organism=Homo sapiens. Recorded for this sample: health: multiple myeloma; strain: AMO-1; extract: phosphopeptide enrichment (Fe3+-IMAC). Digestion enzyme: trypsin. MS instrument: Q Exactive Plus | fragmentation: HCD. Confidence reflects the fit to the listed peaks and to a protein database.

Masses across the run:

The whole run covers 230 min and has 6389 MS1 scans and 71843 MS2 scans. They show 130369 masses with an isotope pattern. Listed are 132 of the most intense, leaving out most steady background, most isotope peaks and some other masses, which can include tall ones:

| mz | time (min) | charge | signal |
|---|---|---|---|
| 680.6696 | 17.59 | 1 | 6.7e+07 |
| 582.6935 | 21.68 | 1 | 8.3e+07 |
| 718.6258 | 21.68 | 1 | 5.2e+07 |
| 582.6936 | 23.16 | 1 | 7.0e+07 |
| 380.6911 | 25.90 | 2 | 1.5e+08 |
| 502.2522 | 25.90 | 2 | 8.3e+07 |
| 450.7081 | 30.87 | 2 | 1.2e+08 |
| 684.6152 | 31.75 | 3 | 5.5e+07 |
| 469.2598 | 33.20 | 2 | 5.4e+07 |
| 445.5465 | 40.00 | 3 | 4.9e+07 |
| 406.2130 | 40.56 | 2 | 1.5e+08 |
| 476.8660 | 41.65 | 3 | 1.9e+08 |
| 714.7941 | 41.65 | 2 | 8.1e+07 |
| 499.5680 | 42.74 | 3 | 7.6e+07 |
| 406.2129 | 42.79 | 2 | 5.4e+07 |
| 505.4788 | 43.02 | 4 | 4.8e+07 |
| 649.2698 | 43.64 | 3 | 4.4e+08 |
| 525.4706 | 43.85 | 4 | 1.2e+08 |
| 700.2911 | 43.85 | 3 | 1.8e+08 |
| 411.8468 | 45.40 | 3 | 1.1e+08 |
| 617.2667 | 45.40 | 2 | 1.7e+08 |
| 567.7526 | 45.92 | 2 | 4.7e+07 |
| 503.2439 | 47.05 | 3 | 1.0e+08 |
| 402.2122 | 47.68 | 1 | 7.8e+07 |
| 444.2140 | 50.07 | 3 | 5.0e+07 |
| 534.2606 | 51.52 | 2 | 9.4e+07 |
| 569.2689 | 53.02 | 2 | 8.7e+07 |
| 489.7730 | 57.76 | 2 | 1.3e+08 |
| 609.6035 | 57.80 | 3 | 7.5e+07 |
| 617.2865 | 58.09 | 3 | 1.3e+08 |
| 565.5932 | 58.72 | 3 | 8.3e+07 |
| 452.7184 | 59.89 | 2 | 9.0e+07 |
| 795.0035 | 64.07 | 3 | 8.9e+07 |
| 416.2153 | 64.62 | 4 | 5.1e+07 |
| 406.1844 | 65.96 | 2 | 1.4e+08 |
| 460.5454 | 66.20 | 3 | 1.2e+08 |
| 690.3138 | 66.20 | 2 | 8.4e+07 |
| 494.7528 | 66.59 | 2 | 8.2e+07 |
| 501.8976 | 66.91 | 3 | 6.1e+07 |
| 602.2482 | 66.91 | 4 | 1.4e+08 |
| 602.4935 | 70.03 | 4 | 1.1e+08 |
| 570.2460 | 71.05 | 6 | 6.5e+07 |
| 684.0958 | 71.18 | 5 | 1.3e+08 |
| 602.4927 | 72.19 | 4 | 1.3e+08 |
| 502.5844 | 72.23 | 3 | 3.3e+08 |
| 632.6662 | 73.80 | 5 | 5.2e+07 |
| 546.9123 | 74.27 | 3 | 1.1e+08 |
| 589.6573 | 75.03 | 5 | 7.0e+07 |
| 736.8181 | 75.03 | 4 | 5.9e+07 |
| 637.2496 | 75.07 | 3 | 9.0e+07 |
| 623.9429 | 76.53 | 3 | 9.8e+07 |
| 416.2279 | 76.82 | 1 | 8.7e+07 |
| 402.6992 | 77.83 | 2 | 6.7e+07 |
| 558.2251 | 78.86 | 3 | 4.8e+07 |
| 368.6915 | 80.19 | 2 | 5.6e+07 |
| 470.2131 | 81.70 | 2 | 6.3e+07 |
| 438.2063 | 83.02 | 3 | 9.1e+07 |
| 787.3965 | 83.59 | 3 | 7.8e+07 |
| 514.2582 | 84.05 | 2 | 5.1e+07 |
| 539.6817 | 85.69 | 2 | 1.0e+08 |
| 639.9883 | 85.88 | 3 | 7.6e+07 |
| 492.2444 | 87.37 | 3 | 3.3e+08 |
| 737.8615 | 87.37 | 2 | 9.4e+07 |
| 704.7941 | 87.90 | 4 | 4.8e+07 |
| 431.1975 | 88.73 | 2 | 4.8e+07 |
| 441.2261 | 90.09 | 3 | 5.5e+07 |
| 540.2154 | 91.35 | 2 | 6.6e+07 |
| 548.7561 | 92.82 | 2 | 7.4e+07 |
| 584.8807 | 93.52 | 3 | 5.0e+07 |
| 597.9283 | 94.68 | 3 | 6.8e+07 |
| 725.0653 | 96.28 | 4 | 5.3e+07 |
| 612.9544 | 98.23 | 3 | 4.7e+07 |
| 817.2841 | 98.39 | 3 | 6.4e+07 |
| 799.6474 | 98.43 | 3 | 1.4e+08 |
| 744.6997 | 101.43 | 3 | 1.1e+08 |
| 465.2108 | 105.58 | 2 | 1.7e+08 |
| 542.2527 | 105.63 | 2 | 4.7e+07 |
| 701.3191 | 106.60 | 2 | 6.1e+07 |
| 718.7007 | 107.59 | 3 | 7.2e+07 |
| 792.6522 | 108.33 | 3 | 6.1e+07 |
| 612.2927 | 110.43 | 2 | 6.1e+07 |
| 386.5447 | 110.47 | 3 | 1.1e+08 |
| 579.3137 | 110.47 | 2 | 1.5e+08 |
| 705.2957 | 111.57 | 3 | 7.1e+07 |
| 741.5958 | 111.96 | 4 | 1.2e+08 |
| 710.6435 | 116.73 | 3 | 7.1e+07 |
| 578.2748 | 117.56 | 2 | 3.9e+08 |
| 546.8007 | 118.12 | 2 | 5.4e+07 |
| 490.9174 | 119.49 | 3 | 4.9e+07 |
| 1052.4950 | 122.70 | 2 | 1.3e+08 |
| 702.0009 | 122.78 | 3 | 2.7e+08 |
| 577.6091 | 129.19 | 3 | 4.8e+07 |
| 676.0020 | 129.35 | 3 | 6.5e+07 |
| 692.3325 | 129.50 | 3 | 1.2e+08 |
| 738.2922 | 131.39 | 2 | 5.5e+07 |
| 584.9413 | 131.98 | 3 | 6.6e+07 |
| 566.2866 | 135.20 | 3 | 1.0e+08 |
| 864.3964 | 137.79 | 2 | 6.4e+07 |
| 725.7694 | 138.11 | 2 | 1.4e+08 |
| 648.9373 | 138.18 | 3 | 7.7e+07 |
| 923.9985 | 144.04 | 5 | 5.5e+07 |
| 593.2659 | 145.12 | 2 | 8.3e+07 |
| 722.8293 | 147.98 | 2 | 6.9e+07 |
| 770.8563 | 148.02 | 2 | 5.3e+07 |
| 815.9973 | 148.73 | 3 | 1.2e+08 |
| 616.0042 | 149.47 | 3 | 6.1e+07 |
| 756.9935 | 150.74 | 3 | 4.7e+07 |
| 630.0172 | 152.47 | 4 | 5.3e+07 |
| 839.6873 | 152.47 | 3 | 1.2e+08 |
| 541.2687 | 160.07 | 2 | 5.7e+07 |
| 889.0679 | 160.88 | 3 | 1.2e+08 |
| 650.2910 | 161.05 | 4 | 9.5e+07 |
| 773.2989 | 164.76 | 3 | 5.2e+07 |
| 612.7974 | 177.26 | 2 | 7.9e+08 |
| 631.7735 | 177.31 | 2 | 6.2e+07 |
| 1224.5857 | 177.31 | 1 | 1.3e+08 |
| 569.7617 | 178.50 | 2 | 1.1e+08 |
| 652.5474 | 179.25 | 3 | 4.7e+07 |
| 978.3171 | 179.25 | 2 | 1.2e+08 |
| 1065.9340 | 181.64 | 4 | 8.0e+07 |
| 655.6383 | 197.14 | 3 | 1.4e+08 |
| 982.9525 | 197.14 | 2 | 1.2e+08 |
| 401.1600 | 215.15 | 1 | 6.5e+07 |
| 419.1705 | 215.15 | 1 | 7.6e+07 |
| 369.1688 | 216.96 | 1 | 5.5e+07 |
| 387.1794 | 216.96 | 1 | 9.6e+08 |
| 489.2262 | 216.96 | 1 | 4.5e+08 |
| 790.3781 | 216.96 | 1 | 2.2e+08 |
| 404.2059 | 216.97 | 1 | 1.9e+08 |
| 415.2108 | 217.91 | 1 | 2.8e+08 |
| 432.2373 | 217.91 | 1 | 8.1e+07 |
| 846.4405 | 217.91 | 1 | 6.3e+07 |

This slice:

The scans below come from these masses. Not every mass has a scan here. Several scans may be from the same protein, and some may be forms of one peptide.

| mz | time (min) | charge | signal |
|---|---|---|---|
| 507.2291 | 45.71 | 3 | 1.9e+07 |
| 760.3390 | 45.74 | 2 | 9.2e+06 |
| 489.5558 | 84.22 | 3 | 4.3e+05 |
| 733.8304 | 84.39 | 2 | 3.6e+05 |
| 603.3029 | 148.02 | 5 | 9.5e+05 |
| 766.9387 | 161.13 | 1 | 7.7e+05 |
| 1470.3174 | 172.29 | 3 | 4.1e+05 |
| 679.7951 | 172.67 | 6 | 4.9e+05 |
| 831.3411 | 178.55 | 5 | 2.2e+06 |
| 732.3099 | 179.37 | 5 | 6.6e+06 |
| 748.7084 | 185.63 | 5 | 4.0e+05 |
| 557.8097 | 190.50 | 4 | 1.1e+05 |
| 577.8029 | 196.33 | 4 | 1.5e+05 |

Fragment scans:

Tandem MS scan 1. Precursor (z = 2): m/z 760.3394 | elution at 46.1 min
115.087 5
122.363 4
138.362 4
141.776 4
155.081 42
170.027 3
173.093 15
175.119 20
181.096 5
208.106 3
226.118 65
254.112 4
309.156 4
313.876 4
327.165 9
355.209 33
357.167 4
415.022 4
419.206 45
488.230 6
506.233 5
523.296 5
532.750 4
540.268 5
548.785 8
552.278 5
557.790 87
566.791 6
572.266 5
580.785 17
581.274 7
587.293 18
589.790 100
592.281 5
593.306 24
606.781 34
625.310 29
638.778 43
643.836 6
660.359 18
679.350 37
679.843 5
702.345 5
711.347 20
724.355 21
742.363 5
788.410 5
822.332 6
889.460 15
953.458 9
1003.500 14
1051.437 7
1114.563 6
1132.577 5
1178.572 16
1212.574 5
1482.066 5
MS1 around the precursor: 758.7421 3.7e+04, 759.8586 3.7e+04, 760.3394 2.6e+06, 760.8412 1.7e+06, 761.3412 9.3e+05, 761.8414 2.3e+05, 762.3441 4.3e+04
Fragment assignments: y1 +R = 175.12, y3 +PM[Oxidation] = 419.21, y6 +HVS[Phospho] = 822.33, y8 +TQ = 1051.44, y10^2 +PQ = 638.78, b2 +AT = 173.09, y3-64 = 355.21, y4-98 = 488.23, y5-98 = 587.29, y6-98 = 724.36, y8-98 = 953.46, y10-98 = 1178.57, y10-98^2 = 589.79, y10-64^2 = 606.78, y11-98^2 = 625.31, b2-18 = 155.08, b3-18 = 226.12, b6-18 = 552.28, b10-98 = 1003.50, prec-98^2 = 711.35, int(PQT-18) = 309.16, int(PQT) = 327.17, int(PQTQH) = 592.28
Match: ATAPQTQHVS[Phospho]PM[Oxidation]R, 0.99
Source protein: Elongation factor 1-delta (EEF1D, P29692)

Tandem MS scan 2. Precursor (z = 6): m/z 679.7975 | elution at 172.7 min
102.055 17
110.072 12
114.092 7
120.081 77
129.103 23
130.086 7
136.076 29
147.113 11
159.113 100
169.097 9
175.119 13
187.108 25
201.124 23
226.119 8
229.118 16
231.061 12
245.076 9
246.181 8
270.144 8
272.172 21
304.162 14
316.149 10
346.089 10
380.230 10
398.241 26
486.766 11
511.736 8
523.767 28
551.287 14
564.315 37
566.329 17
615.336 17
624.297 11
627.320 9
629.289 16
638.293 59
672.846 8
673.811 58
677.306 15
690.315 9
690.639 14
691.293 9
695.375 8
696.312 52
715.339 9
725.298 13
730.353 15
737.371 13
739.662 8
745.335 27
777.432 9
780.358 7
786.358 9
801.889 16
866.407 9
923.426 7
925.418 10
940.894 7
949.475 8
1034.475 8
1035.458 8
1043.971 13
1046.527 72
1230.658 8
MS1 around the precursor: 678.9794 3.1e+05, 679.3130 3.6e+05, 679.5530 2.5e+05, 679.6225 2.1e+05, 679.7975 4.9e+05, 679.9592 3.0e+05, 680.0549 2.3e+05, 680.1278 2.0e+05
Fragment assignments: y1 +R = 175.12, y2 +E = 304.16, y8^2 = 486.77, y9^2 +E = 551.29, y10^2 +K = 615.34, y11^2 +D = 672.85, y12^2 +E = 737.37, y13^2 +E = 801.89, y14^2 +E = 866.41, y15^2 +N = 923.43, b4 = 398.24, b6 +PA = 566.33, b7 +E = 695.38, b9 +DD = 925.42, y18-98^2 = 1043.97, b4-18 = 380.23, int(PAT) = 270.14, int(DDD) = 346.09, immonium E = 102.06, immonium F = 120.08
Match: KPATPAEDDEDDDIDLFGS[Phospho]DNEEEDKEAAQLREER as its M+2 isotope, 0.90
Source protein: Elongation factor 1-delta (EEF1D, P29692)

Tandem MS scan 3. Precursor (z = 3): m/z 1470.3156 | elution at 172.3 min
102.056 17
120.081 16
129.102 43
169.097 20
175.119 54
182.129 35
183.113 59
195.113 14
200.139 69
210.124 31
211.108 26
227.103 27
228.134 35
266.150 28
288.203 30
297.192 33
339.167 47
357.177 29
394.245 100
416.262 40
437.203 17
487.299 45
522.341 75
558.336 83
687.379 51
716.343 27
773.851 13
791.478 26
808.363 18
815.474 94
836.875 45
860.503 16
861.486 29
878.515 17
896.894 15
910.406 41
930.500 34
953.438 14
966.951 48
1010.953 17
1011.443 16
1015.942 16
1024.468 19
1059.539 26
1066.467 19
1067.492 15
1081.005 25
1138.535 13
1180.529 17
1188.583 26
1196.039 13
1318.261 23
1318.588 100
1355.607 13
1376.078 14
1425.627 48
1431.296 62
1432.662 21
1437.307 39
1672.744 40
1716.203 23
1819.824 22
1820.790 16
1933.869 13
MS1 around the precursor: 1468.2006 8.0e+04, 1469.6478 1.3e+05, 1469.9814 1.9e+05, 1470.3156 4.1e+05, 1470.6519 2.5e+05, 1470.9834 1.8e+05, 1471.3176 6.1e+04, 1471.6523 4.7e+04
Fragment assignments: y1 +R = 175.12, y2 +L = 288.20, y3 +Q = 416.26, y4 +A = 487.30, y5 +A = 558.34, y6 +E = 687.38, y7 +K = 815.47, y8 +D = 930.50, y9 +E = 1059.54, y10 +E = 1188.58, y12^2 +NE = 716.34, y13^2 +D = 773.85, y17^2 = 1015.94, b2 +QV = 228.13, b3 +E = 357.18, b8 = 878.52, y14-98^2 = 808.36, y15-98 = 1672.74, y15-98^2 = 836.88, y16-98 = 1819.82, y16-98^2 = 910.41, y17-98^2 = 966.95, y18-98^2 = 1024.47, y19-98^2 = 1081.01, y21-98^2 = 1196.04, b2-18 = 210.12, b2-17 = 211.11, b3-18 = 339.17, b4-17 = 437.20, b8-18 = 860.50, b8-17 = 861.49, b20-17^2 = 1066.47, b22-17^2 = 1180.53, a2 = 200.14, int(PA) = 169.10, int(PP) = 195.11, int(EP) = 227.10, int(PPA) = 266.15, int(PAK) = 297.19, int(PPAK) = 394.25, int(PPAKK) = 522.34, immonium E = 102.06, immonium F = 120.08
Match: QVEPPAKKPATPAEDDEDDDIDLFGS[Phospho]DNEEEDKEAAQLR as its M+2 isotope, 0.99
Source protein: Elongation factor 1-delta (EEF1D, P29692)

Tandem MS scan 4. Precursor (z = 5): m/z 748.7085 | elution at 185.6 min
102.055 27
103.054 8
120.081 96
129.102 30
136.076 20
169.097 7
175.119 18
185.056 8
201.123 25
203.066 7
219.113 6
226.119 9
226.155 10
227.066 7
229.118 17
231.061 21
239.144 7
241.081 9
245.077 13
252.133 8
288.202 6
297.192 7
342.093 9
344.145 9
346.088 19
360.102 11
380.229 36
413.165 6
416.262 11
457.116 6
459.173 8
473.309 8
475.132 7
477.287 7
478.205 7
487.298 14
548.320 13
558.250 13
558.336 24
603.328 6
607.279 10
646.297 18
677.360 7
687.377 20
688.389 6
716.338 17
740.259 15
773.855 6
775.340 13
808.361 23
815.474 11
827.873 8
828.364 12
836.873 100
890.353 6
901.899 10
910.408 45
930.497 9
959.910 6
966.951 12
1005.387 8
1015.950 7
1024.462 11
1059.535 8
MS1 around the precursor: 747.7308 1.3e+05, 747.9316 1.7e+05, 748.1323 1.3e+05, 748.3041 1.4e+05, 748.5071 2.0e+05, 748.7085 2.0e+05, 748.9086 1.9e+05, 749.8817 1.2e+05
Fragment assignments: y1 +R = 175.12, y2 +L = 288.20, y3 +Q = 416.26, y4 +A = 487.30, y5 +A = 558.34, y6 +E = 687.38, y7 +K = 815.47, y8 +D = 930.50, y9 +E = 1059.54, y12^2 +NEE = 716.34, y13^2 +D = 773.86, y17^2 = 1015.95, b2 +KP = 226.16, b3 +A = 297.19, b4 +T[Phospho] = 478.21, b6 +PA = 646.30, b7 +E = 775.34, b8 +D = 890.35, b9 +D = 1005.39, b13^2 = 740.26, y14-98^2 = 808.36, y15-98^2 = 836.87, y16-98^2 = 910.41, y17-98^2 = 966.95, y18-98^2 = 1024.46, b4-98 = 380.23, b5-98 = 477.29, b5-98^2 = 239.14, b6-98 = 548.32, b7-98 = 677.36, int(PA) = 169.10, int(DI-28) = 201.12, int(DD-28) = 203.07, int(ED-18) = 227.07, int(DI) = 229.12, int(DD) = 231.06, int(ED) = 245.08, int(EDD-18) = 342.09, int(DDI) = 344.15, int(DDD) = 346.09, int(EDD) = 360.10, int(PAED) = 413.17, int(DDDI) = 459.17, int(DDED) = 475.13, immonium E = 102.06, immonium F = 120.08
Match: KPAT[Phospho]PAEDDEDDDIDLFGS[Phospho]DNEEEDKEAAQLR as its M+2 isotope, 0.99
Source protein: Elongation factor 1-delta (EEF1D, P29692)

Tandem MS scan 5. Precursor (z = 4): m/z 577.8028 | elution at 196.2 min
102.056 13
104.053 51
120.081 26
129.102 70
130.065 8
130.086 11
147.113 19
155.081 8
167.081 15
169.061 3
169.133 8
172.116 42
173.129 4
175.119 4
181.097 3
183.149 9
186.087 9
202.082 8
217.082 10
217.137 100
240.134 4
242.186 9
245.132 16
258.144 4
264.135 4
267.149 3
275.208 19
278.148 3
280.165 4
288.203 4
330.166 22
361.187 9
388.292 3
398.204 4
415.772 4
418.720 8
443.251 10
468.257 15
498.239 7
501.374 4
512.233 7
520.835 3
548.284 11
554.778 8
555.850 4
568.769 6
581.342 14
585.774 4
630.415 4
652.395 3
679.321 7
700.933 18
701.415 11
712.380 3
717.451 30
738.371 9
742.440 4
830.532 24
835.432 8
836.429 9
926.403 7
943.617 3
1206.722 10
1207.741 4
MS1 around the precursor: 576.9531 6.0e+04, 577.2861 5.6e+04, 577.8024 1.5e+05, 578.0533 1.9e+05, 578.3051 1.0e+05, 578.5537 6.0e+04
Fragment assignments: y1 +K = 147.11, y2 +K = 275.21, y3 +L = 388.29, y4 +L = 501.37, y5 +E = 630.42, y6 +S = 717.45, y7 +L = 830.53, y7^2 = 415.77, y8 +L = 943.62, y9^2 +P = 520.84, b2 +ML = 245.13, y1-18 = 129.10, y1-17 = 130.09, y12-98^2 = 652.40, y13-98^2 = 700.93, b7-98 = 712.38, b11-98^2 = 585.77, a2 = 217.14, int(GQ) = 186.09, int(SE) = 217.08, int(LK) = 242.19, int(LSE) = 330.17, int(LLSE) = 443.25, immonium E = 102.06, immonium M = 104.05
Match: MLGQKAT[Phospho]PPPS[Phospho]PLLSELLKK, 0.99
Source protein: Isoform 2 of Bromodomain-containing protein 8 (BRD8, Q9H0E9-2) (or a close relative)

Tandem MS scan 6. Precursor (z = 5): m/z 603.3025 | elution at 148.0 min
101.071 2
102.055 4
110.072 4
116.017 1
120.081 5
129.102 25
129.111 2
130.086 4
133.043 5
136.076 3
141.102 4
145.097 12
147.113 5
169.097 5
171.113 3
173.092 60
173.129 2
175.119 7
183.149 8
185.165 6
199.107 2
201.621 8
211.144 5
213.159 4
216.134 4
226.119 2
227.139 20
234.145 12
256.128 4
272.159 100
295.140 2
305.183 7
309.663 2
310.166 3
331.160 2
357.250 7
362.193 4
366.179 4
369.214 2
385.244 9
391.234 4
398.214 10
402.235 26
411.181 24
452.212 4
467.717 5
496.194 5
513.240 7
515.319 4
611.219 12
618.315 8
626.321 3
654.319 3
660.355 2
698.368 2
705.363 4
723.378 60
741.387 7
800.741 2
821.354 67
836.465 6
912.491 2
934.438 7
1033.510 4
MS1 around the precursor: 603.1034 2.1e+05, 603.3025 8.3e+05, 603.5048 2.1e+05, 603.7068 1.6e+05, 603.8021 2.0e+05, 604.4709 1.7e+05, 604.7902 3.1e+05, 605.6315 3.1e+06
Fragment assignments: y1 +K = 147.11, y2 +S = 234.15, y3 +A = 305.18, y4 +P = 402.24, y4^2 = 201.62, y5 +L = 515.32, b19^3 = 698.37, y1-18 = 129.10, y1-17 = 130.09, y2-18 = 216.13, immonium E = 102.06, immonium F = 120.08, immonium C(cam) = 133.04
Match: KTAFGIISTVKKPRPS[Phospho]EGDEDC[Carbamidomethyl]LPASK as its M+1 isotope, 0.35; else KTAFGIIS[Phospho]TVKKPRPSEGDEDC[Carbamidomethyl]LPASK as its M+1 isotope, 0.30; else KT[Phospho]AFGIISTVKKPRPSEGDEDC[Carbamidomethyl]LPASK as its M+1 isotope, 0.10; else KTAFGIIST[Phospho]VKKPRPSEGDEDC[Carbamidomethyl]LPASK as its M+1 isotope, 0.10
The peaks do not settle the modification site.
Source protein: Ribonuclease P protein subunit p30 (RPP30, P78346)

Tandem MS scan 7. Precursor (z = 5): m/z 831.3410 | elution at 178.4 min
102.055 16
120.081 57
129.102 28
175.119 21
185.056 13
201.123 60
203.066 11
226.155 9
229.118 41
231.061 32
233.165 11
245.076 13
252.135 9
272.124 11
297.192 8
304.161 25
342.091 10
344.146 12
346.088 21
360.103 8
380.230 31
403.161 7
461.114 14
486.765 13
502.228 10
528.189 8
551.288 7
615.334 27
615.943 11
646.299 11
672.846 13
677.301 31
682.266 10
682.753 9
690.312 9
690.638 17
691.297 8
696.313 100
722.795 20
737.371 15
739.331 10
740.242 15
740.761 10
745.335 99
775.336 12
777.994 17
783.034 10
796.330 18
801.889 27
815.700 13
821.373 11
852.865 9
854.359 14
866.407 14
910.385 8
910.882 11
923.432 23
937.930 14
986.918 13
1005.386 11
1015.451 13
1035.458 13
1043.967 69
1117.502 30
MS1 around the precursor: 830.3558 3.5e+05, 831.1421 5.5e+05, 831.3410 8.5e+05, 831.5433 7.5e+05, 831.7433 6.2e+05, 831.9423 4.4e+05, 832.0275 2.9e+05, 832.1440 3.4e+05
Fragment assignments: y1 +R = 175.12, y2 +E = 304.16, y8^2 = 486.77, y9^2 +E = 551.29, y10^2 +K = 615.33, y11^2 +D = 672.85, y12^2 +E = 737.37, y13^2 +E = 801.89, y14^2 +E = 866.41, y15^2 +N = 923.43, y19^3 = 777.99, b2 +KP = 226.16, b3 +A = 297.19, b6 +T[Phospho]PA = 646.30, b7 +E = 775.34, b9 +DD = 1005.39, b12^2 +EDD = 682.75, y17-98^2 = 1015.45, y18-98^2 = 1043.97, y19-98^2 = 1117.50, b4-98 = 380.23, int(EAA) = 272.12, int(EDD-18) = 342.09, int(DDI) = 344.15, int(DDD) = 346.09, int(EDD) = 360.10, int(PAEDD) = 528.19, immonium E = 102.06, immonium F = 120.08
Match: KPAT[Phospho]PAEDDEDDDIDLFGS[Phospho]DNEEEDKEAAQLREER as its M+1 isotope, 0.99
Source protein: Elongation factor 1-delta (EEF1D, P29692)

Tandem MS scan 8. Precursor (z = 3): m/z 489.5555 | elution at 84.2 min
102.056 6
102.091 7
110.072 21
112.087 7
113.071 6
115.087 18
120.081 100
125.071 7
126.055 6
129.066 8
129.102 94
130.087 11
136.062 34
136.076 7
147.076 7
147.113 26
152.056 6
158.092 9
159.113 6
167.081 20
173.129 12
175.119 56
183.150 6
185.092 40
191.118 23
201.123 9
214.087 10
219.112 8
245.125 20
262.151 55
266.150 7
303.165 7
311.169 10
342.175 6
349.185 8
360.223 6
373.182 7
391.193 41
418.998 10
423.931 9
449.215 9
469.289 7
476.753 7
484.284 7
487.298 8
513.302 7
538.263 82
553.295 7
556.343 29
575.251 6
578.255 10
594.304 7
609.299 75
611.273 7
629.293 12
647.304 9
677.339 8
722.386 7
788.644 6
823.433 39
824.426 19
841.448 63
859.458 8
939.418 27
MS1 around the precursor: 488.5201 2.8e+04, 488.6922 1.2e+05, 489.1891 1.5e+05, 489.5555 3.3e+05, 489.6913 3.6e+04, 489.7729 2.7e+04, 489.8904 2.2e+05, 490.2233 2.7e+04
Fragment assignments: y1 +R = 175.12, y2 +S = 262.15, y3 +E = 391.19, y4 +F = 538.26, y5 +A = 609.30, y6 +L = 722.39, b3 +SSK = 303.17, y1-17 = 158.09, y2-17 = 245.13, y3-18 = 373.18, b7-98 = 647.30, a2 = 147.08, immonium E = 102.06, immonium R-17 = 112.09, immonium F = 120.08
Match: SSKS[Phospho]STSLAFESR, 0.25; else SSKSS[Phospho]TSLAFESR, 0.25; else SSKSSTS[Phospho]LAFESR, 0.20; else SSKSST[Phospho]SLAFESR, 0.20
The peaks do not settle the modification site.
Source protein: Cytospin-B (SPECC1, Q5M775)

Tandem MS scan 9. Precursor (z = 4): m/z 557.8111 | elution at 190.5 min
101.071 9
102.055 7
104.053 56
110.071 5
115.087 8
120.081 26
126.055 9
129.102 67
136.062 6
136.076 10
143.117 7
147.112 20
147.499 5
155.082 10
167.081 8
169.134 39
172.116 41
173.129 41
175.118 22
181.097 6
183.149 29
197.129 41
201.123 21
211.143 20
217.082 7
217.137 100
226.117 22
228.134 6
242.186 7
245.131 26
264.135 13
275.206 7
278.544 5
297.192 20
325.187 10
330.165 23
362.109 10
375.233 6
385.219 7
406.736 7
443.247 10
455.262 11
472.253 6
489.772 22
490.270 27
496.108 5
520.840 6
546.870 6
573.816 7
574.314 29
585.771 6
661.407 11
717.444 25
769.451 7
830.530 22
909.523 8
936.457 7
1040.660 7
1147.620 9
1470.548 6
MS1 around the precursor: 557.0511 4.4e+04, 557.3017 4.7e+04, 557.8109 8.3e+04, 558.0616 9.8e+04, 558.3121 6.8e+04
Relative to scan 5, the neutral mass is about 79.97 Da lighter. The peaks in common include scan 5's b2, y1, y2, y6, y7 and y9^2.
Fragment assignments: y1 +K = 147.11, y2 +K = 275.21, y6 = 717.44, y7 +L = 830.53, y9 +PL = 1040.66, y9^2 = 520.84, y12^2 +PPS = 661.41, b2 +ML = 245.13, y1-18 = 129.10, b11-18^2 = 585.77, a2 = 217.14, int(LSE) = 330.17, int(GQKA) = 385.22, int(LLSE) = 443.25, immonium Q = 101.07, immonium E = 102.06, immonium M = 104.05
Match: MLGQKAT[Phospho]PPPSPLLSELLKK, 0.85; else MLGQKATPPPS[Phospho]PLLSELLKK, 0.05
The peaks do not settle the modification site.
Source protein: Isoform 2 of Bromodomain-containing protein 8 (BRD8, Q9H0E9-2) (or a close relative)

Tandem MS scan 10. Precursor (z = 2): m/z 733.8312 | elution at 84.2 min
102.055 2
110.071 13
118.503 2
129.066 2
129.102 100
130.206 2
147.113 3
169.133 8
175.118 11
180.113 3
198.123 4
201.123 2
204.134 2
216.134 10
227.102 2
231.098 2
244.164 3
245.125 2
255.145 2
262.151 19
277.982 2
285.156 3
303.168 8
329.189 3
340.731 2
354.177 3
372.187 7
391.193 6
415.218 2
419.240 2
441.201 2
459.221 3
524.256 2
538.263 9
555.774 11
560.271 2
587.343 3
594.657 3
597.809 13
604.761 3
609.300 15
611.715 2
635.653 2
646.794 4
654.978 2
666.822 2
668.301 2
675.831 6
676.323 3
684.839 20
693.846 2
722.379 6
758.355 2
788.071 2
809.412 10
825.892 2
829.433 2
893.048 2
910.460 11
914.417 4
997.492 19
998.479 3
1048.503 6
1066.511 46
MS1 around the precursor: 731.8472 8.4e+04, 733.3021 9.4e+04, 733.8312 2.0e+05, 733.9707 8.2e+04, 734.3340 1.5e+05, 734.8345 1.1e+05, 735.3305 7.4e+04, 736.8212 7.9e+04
Fragment assignments: y1 +R = 175.12, y2 +S = 262.15, y3 +E = 391.19, y4 +F = 538.26, y5 +A = 609.30, y6 +L = 722.38, y7 +S = 809.41, y8 +T = 910.46, y9 +S = 997.49, y11^2 +KS[Phospho] = 646.79, b3 +SSK = 303.17, y2-17 = 245.13, y10-98 = 1066.51, y11-98^2 = 597.81, b3-18 = 285.16, b4-98 = 372.19, b5-98 = 459.22, b6-98 = 560.27, prec-98^2 = 684.84, int(SK-18) = 198.12, int(SL) = 201.12, int(SK) = 216.13, immonium E = 102.06
Match: SSKS[Phospho]STSLAFESR, 0.98
Source protein: Cytospin-B (SPECC1, Q5M775)

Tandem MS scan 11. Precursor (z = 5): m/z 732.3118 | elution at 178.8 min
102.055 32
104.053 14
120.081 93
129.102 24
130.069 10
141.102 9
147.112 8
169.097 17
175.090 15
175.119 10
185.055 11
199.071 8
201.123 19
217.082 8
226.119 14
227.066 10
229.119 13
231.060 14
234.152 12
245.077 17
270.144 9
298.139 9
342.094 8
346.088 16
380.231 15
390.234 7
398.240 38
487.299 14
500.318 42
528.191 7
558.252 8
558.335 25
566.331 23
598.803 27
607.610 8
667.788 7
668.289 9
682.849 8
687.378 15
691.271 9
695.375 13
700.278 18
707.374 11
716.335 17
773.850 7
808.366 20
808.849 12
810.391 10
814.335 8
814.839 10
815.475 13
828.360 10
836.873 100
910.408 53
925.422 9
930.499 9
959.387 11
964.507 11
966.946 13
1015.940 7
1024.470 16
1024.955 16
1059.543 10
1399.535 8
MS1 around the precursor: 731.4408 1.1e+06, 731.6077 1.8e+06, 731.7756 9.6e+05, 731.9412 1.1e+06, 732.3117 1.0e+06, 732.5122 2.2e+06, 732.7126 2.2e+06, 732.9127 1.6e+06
Fragment assignments: y1 +R = 175.12, y4 +AQL = 487.30, y5 +A = 558.34, y6 +E = 687.38, y7 +K = 815.48, y8 +D = 930.50, y9 +E = 1059.54, y12^2 +NEE = 716.34, y13^2 +D = 773.85, y16^2 +FGS[Phospho] = 959.39, y17^2 +L = 1015.94, b4 = 398.24, b6 +PA = 566.33, b7 +E = 695.38, b8 +D = 810.39, b9 +D = 925.42, b13 = 1399.54, b13^2 = 700.28, b15^2 +ID = 814.34, y14-98^2 = 808.37, y15-98^2 = 836.87, y16-98^2 = 910.41, y17-98^2 = 966.95, y18-98^2 = 1024.47, b4-18 = 380.23, b13-18^2 = 691.27, int(PA-28) = 141.10, int(PA) = 169.10, int(DI-28) = 201.12, int(ED-28) = 217.08, int(ED-18) = 227.07, int(DI) = 229.12, int(DD) = 231.06, int(ED) = 245.08, int(PAT) = 270.14, int(PAE) = 298.14, int(DDD) = 346.09, int(PAEDD) = 528.19, immonium E = 102.06, immonium F = 120.08, b15^2 M+1 = 814.84
Match: KPATPAEDDEDDDIDLFGS[Phospho]DNEEEDKEAAQLR, 0.99
Source protein: Elongation factor 1-delta (EEF1D, P29692)

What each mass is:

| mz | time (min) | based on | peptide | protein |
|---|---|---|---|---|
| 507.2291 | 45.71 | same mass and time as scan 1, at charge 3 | ATAPQTQHVS[Phospho]PM[Oxidation]R | EEF1D |
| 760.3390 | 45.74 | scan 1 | ATAPQTQHVS[Phospho]PM[Oxidation]R | EEF1D |
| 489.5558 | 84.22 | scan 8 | SSKS[Phospho]STSLAFESR (site uncertain) | SPECC1 |
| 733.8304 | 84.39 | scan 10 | SSKS[Phospho]STSLAFESR | SPECC1 |
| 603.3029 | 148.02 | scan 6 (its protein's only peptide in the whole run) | KTAFGIISTVKKPRPS[Phospho]EGDEDC[Carbamidomethyl]LPASK as its M+1 isotope (site uncertain) | RPP30 (rests on one peptide) |
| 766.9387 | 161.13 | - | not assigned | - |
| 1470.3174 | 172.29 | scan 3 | QVEPPAKKPATPAEDDEDDDIDLFGS[Phospho]DNEEEDKEAAQLR as its M+2 isotope | EEF1D |
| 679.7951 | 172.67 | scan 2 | KPATPAEDDEDDDIDLFGS[Phospho]DNEEEDKEAAQLREER as its M+2 isotope | EEF1D |
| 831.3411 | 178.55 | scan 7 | KPAT[Phospho]PAEDDEDDDIDLFGS[Phospho]DNEEEDKEAAQLREER as its M+1 isotope | EEF1D |
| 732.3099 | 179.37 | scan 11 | KPATPAEDDEDDDIDLFGS[Phospho]DNEEEDKEAAQLR | EEF1D |
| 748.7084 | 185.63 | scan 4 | KPAT[Phospho]PAEDDEDDDIDLFGS[Phospho]DNEEEDKEAAQLR as its M+2 isotope | EEF1D |
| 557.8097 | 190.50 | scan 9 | MLGQKAT[Phospho]PPPSPLLSELLKK (site uncertain) | BRD8 (or a close relative) |
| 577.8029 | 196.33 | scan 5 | MLGQKAT[Phospho]PPPS[Phospho]PLLSELLKK | BRD8 (or a close relative) |

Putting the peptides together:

- Scans 1, 2, 3, 4, 7 and 11: 4 peptides of Elongation factor 1-delta (EEF1D, P29692). These scans cover residues 124-178 of its 281 residues.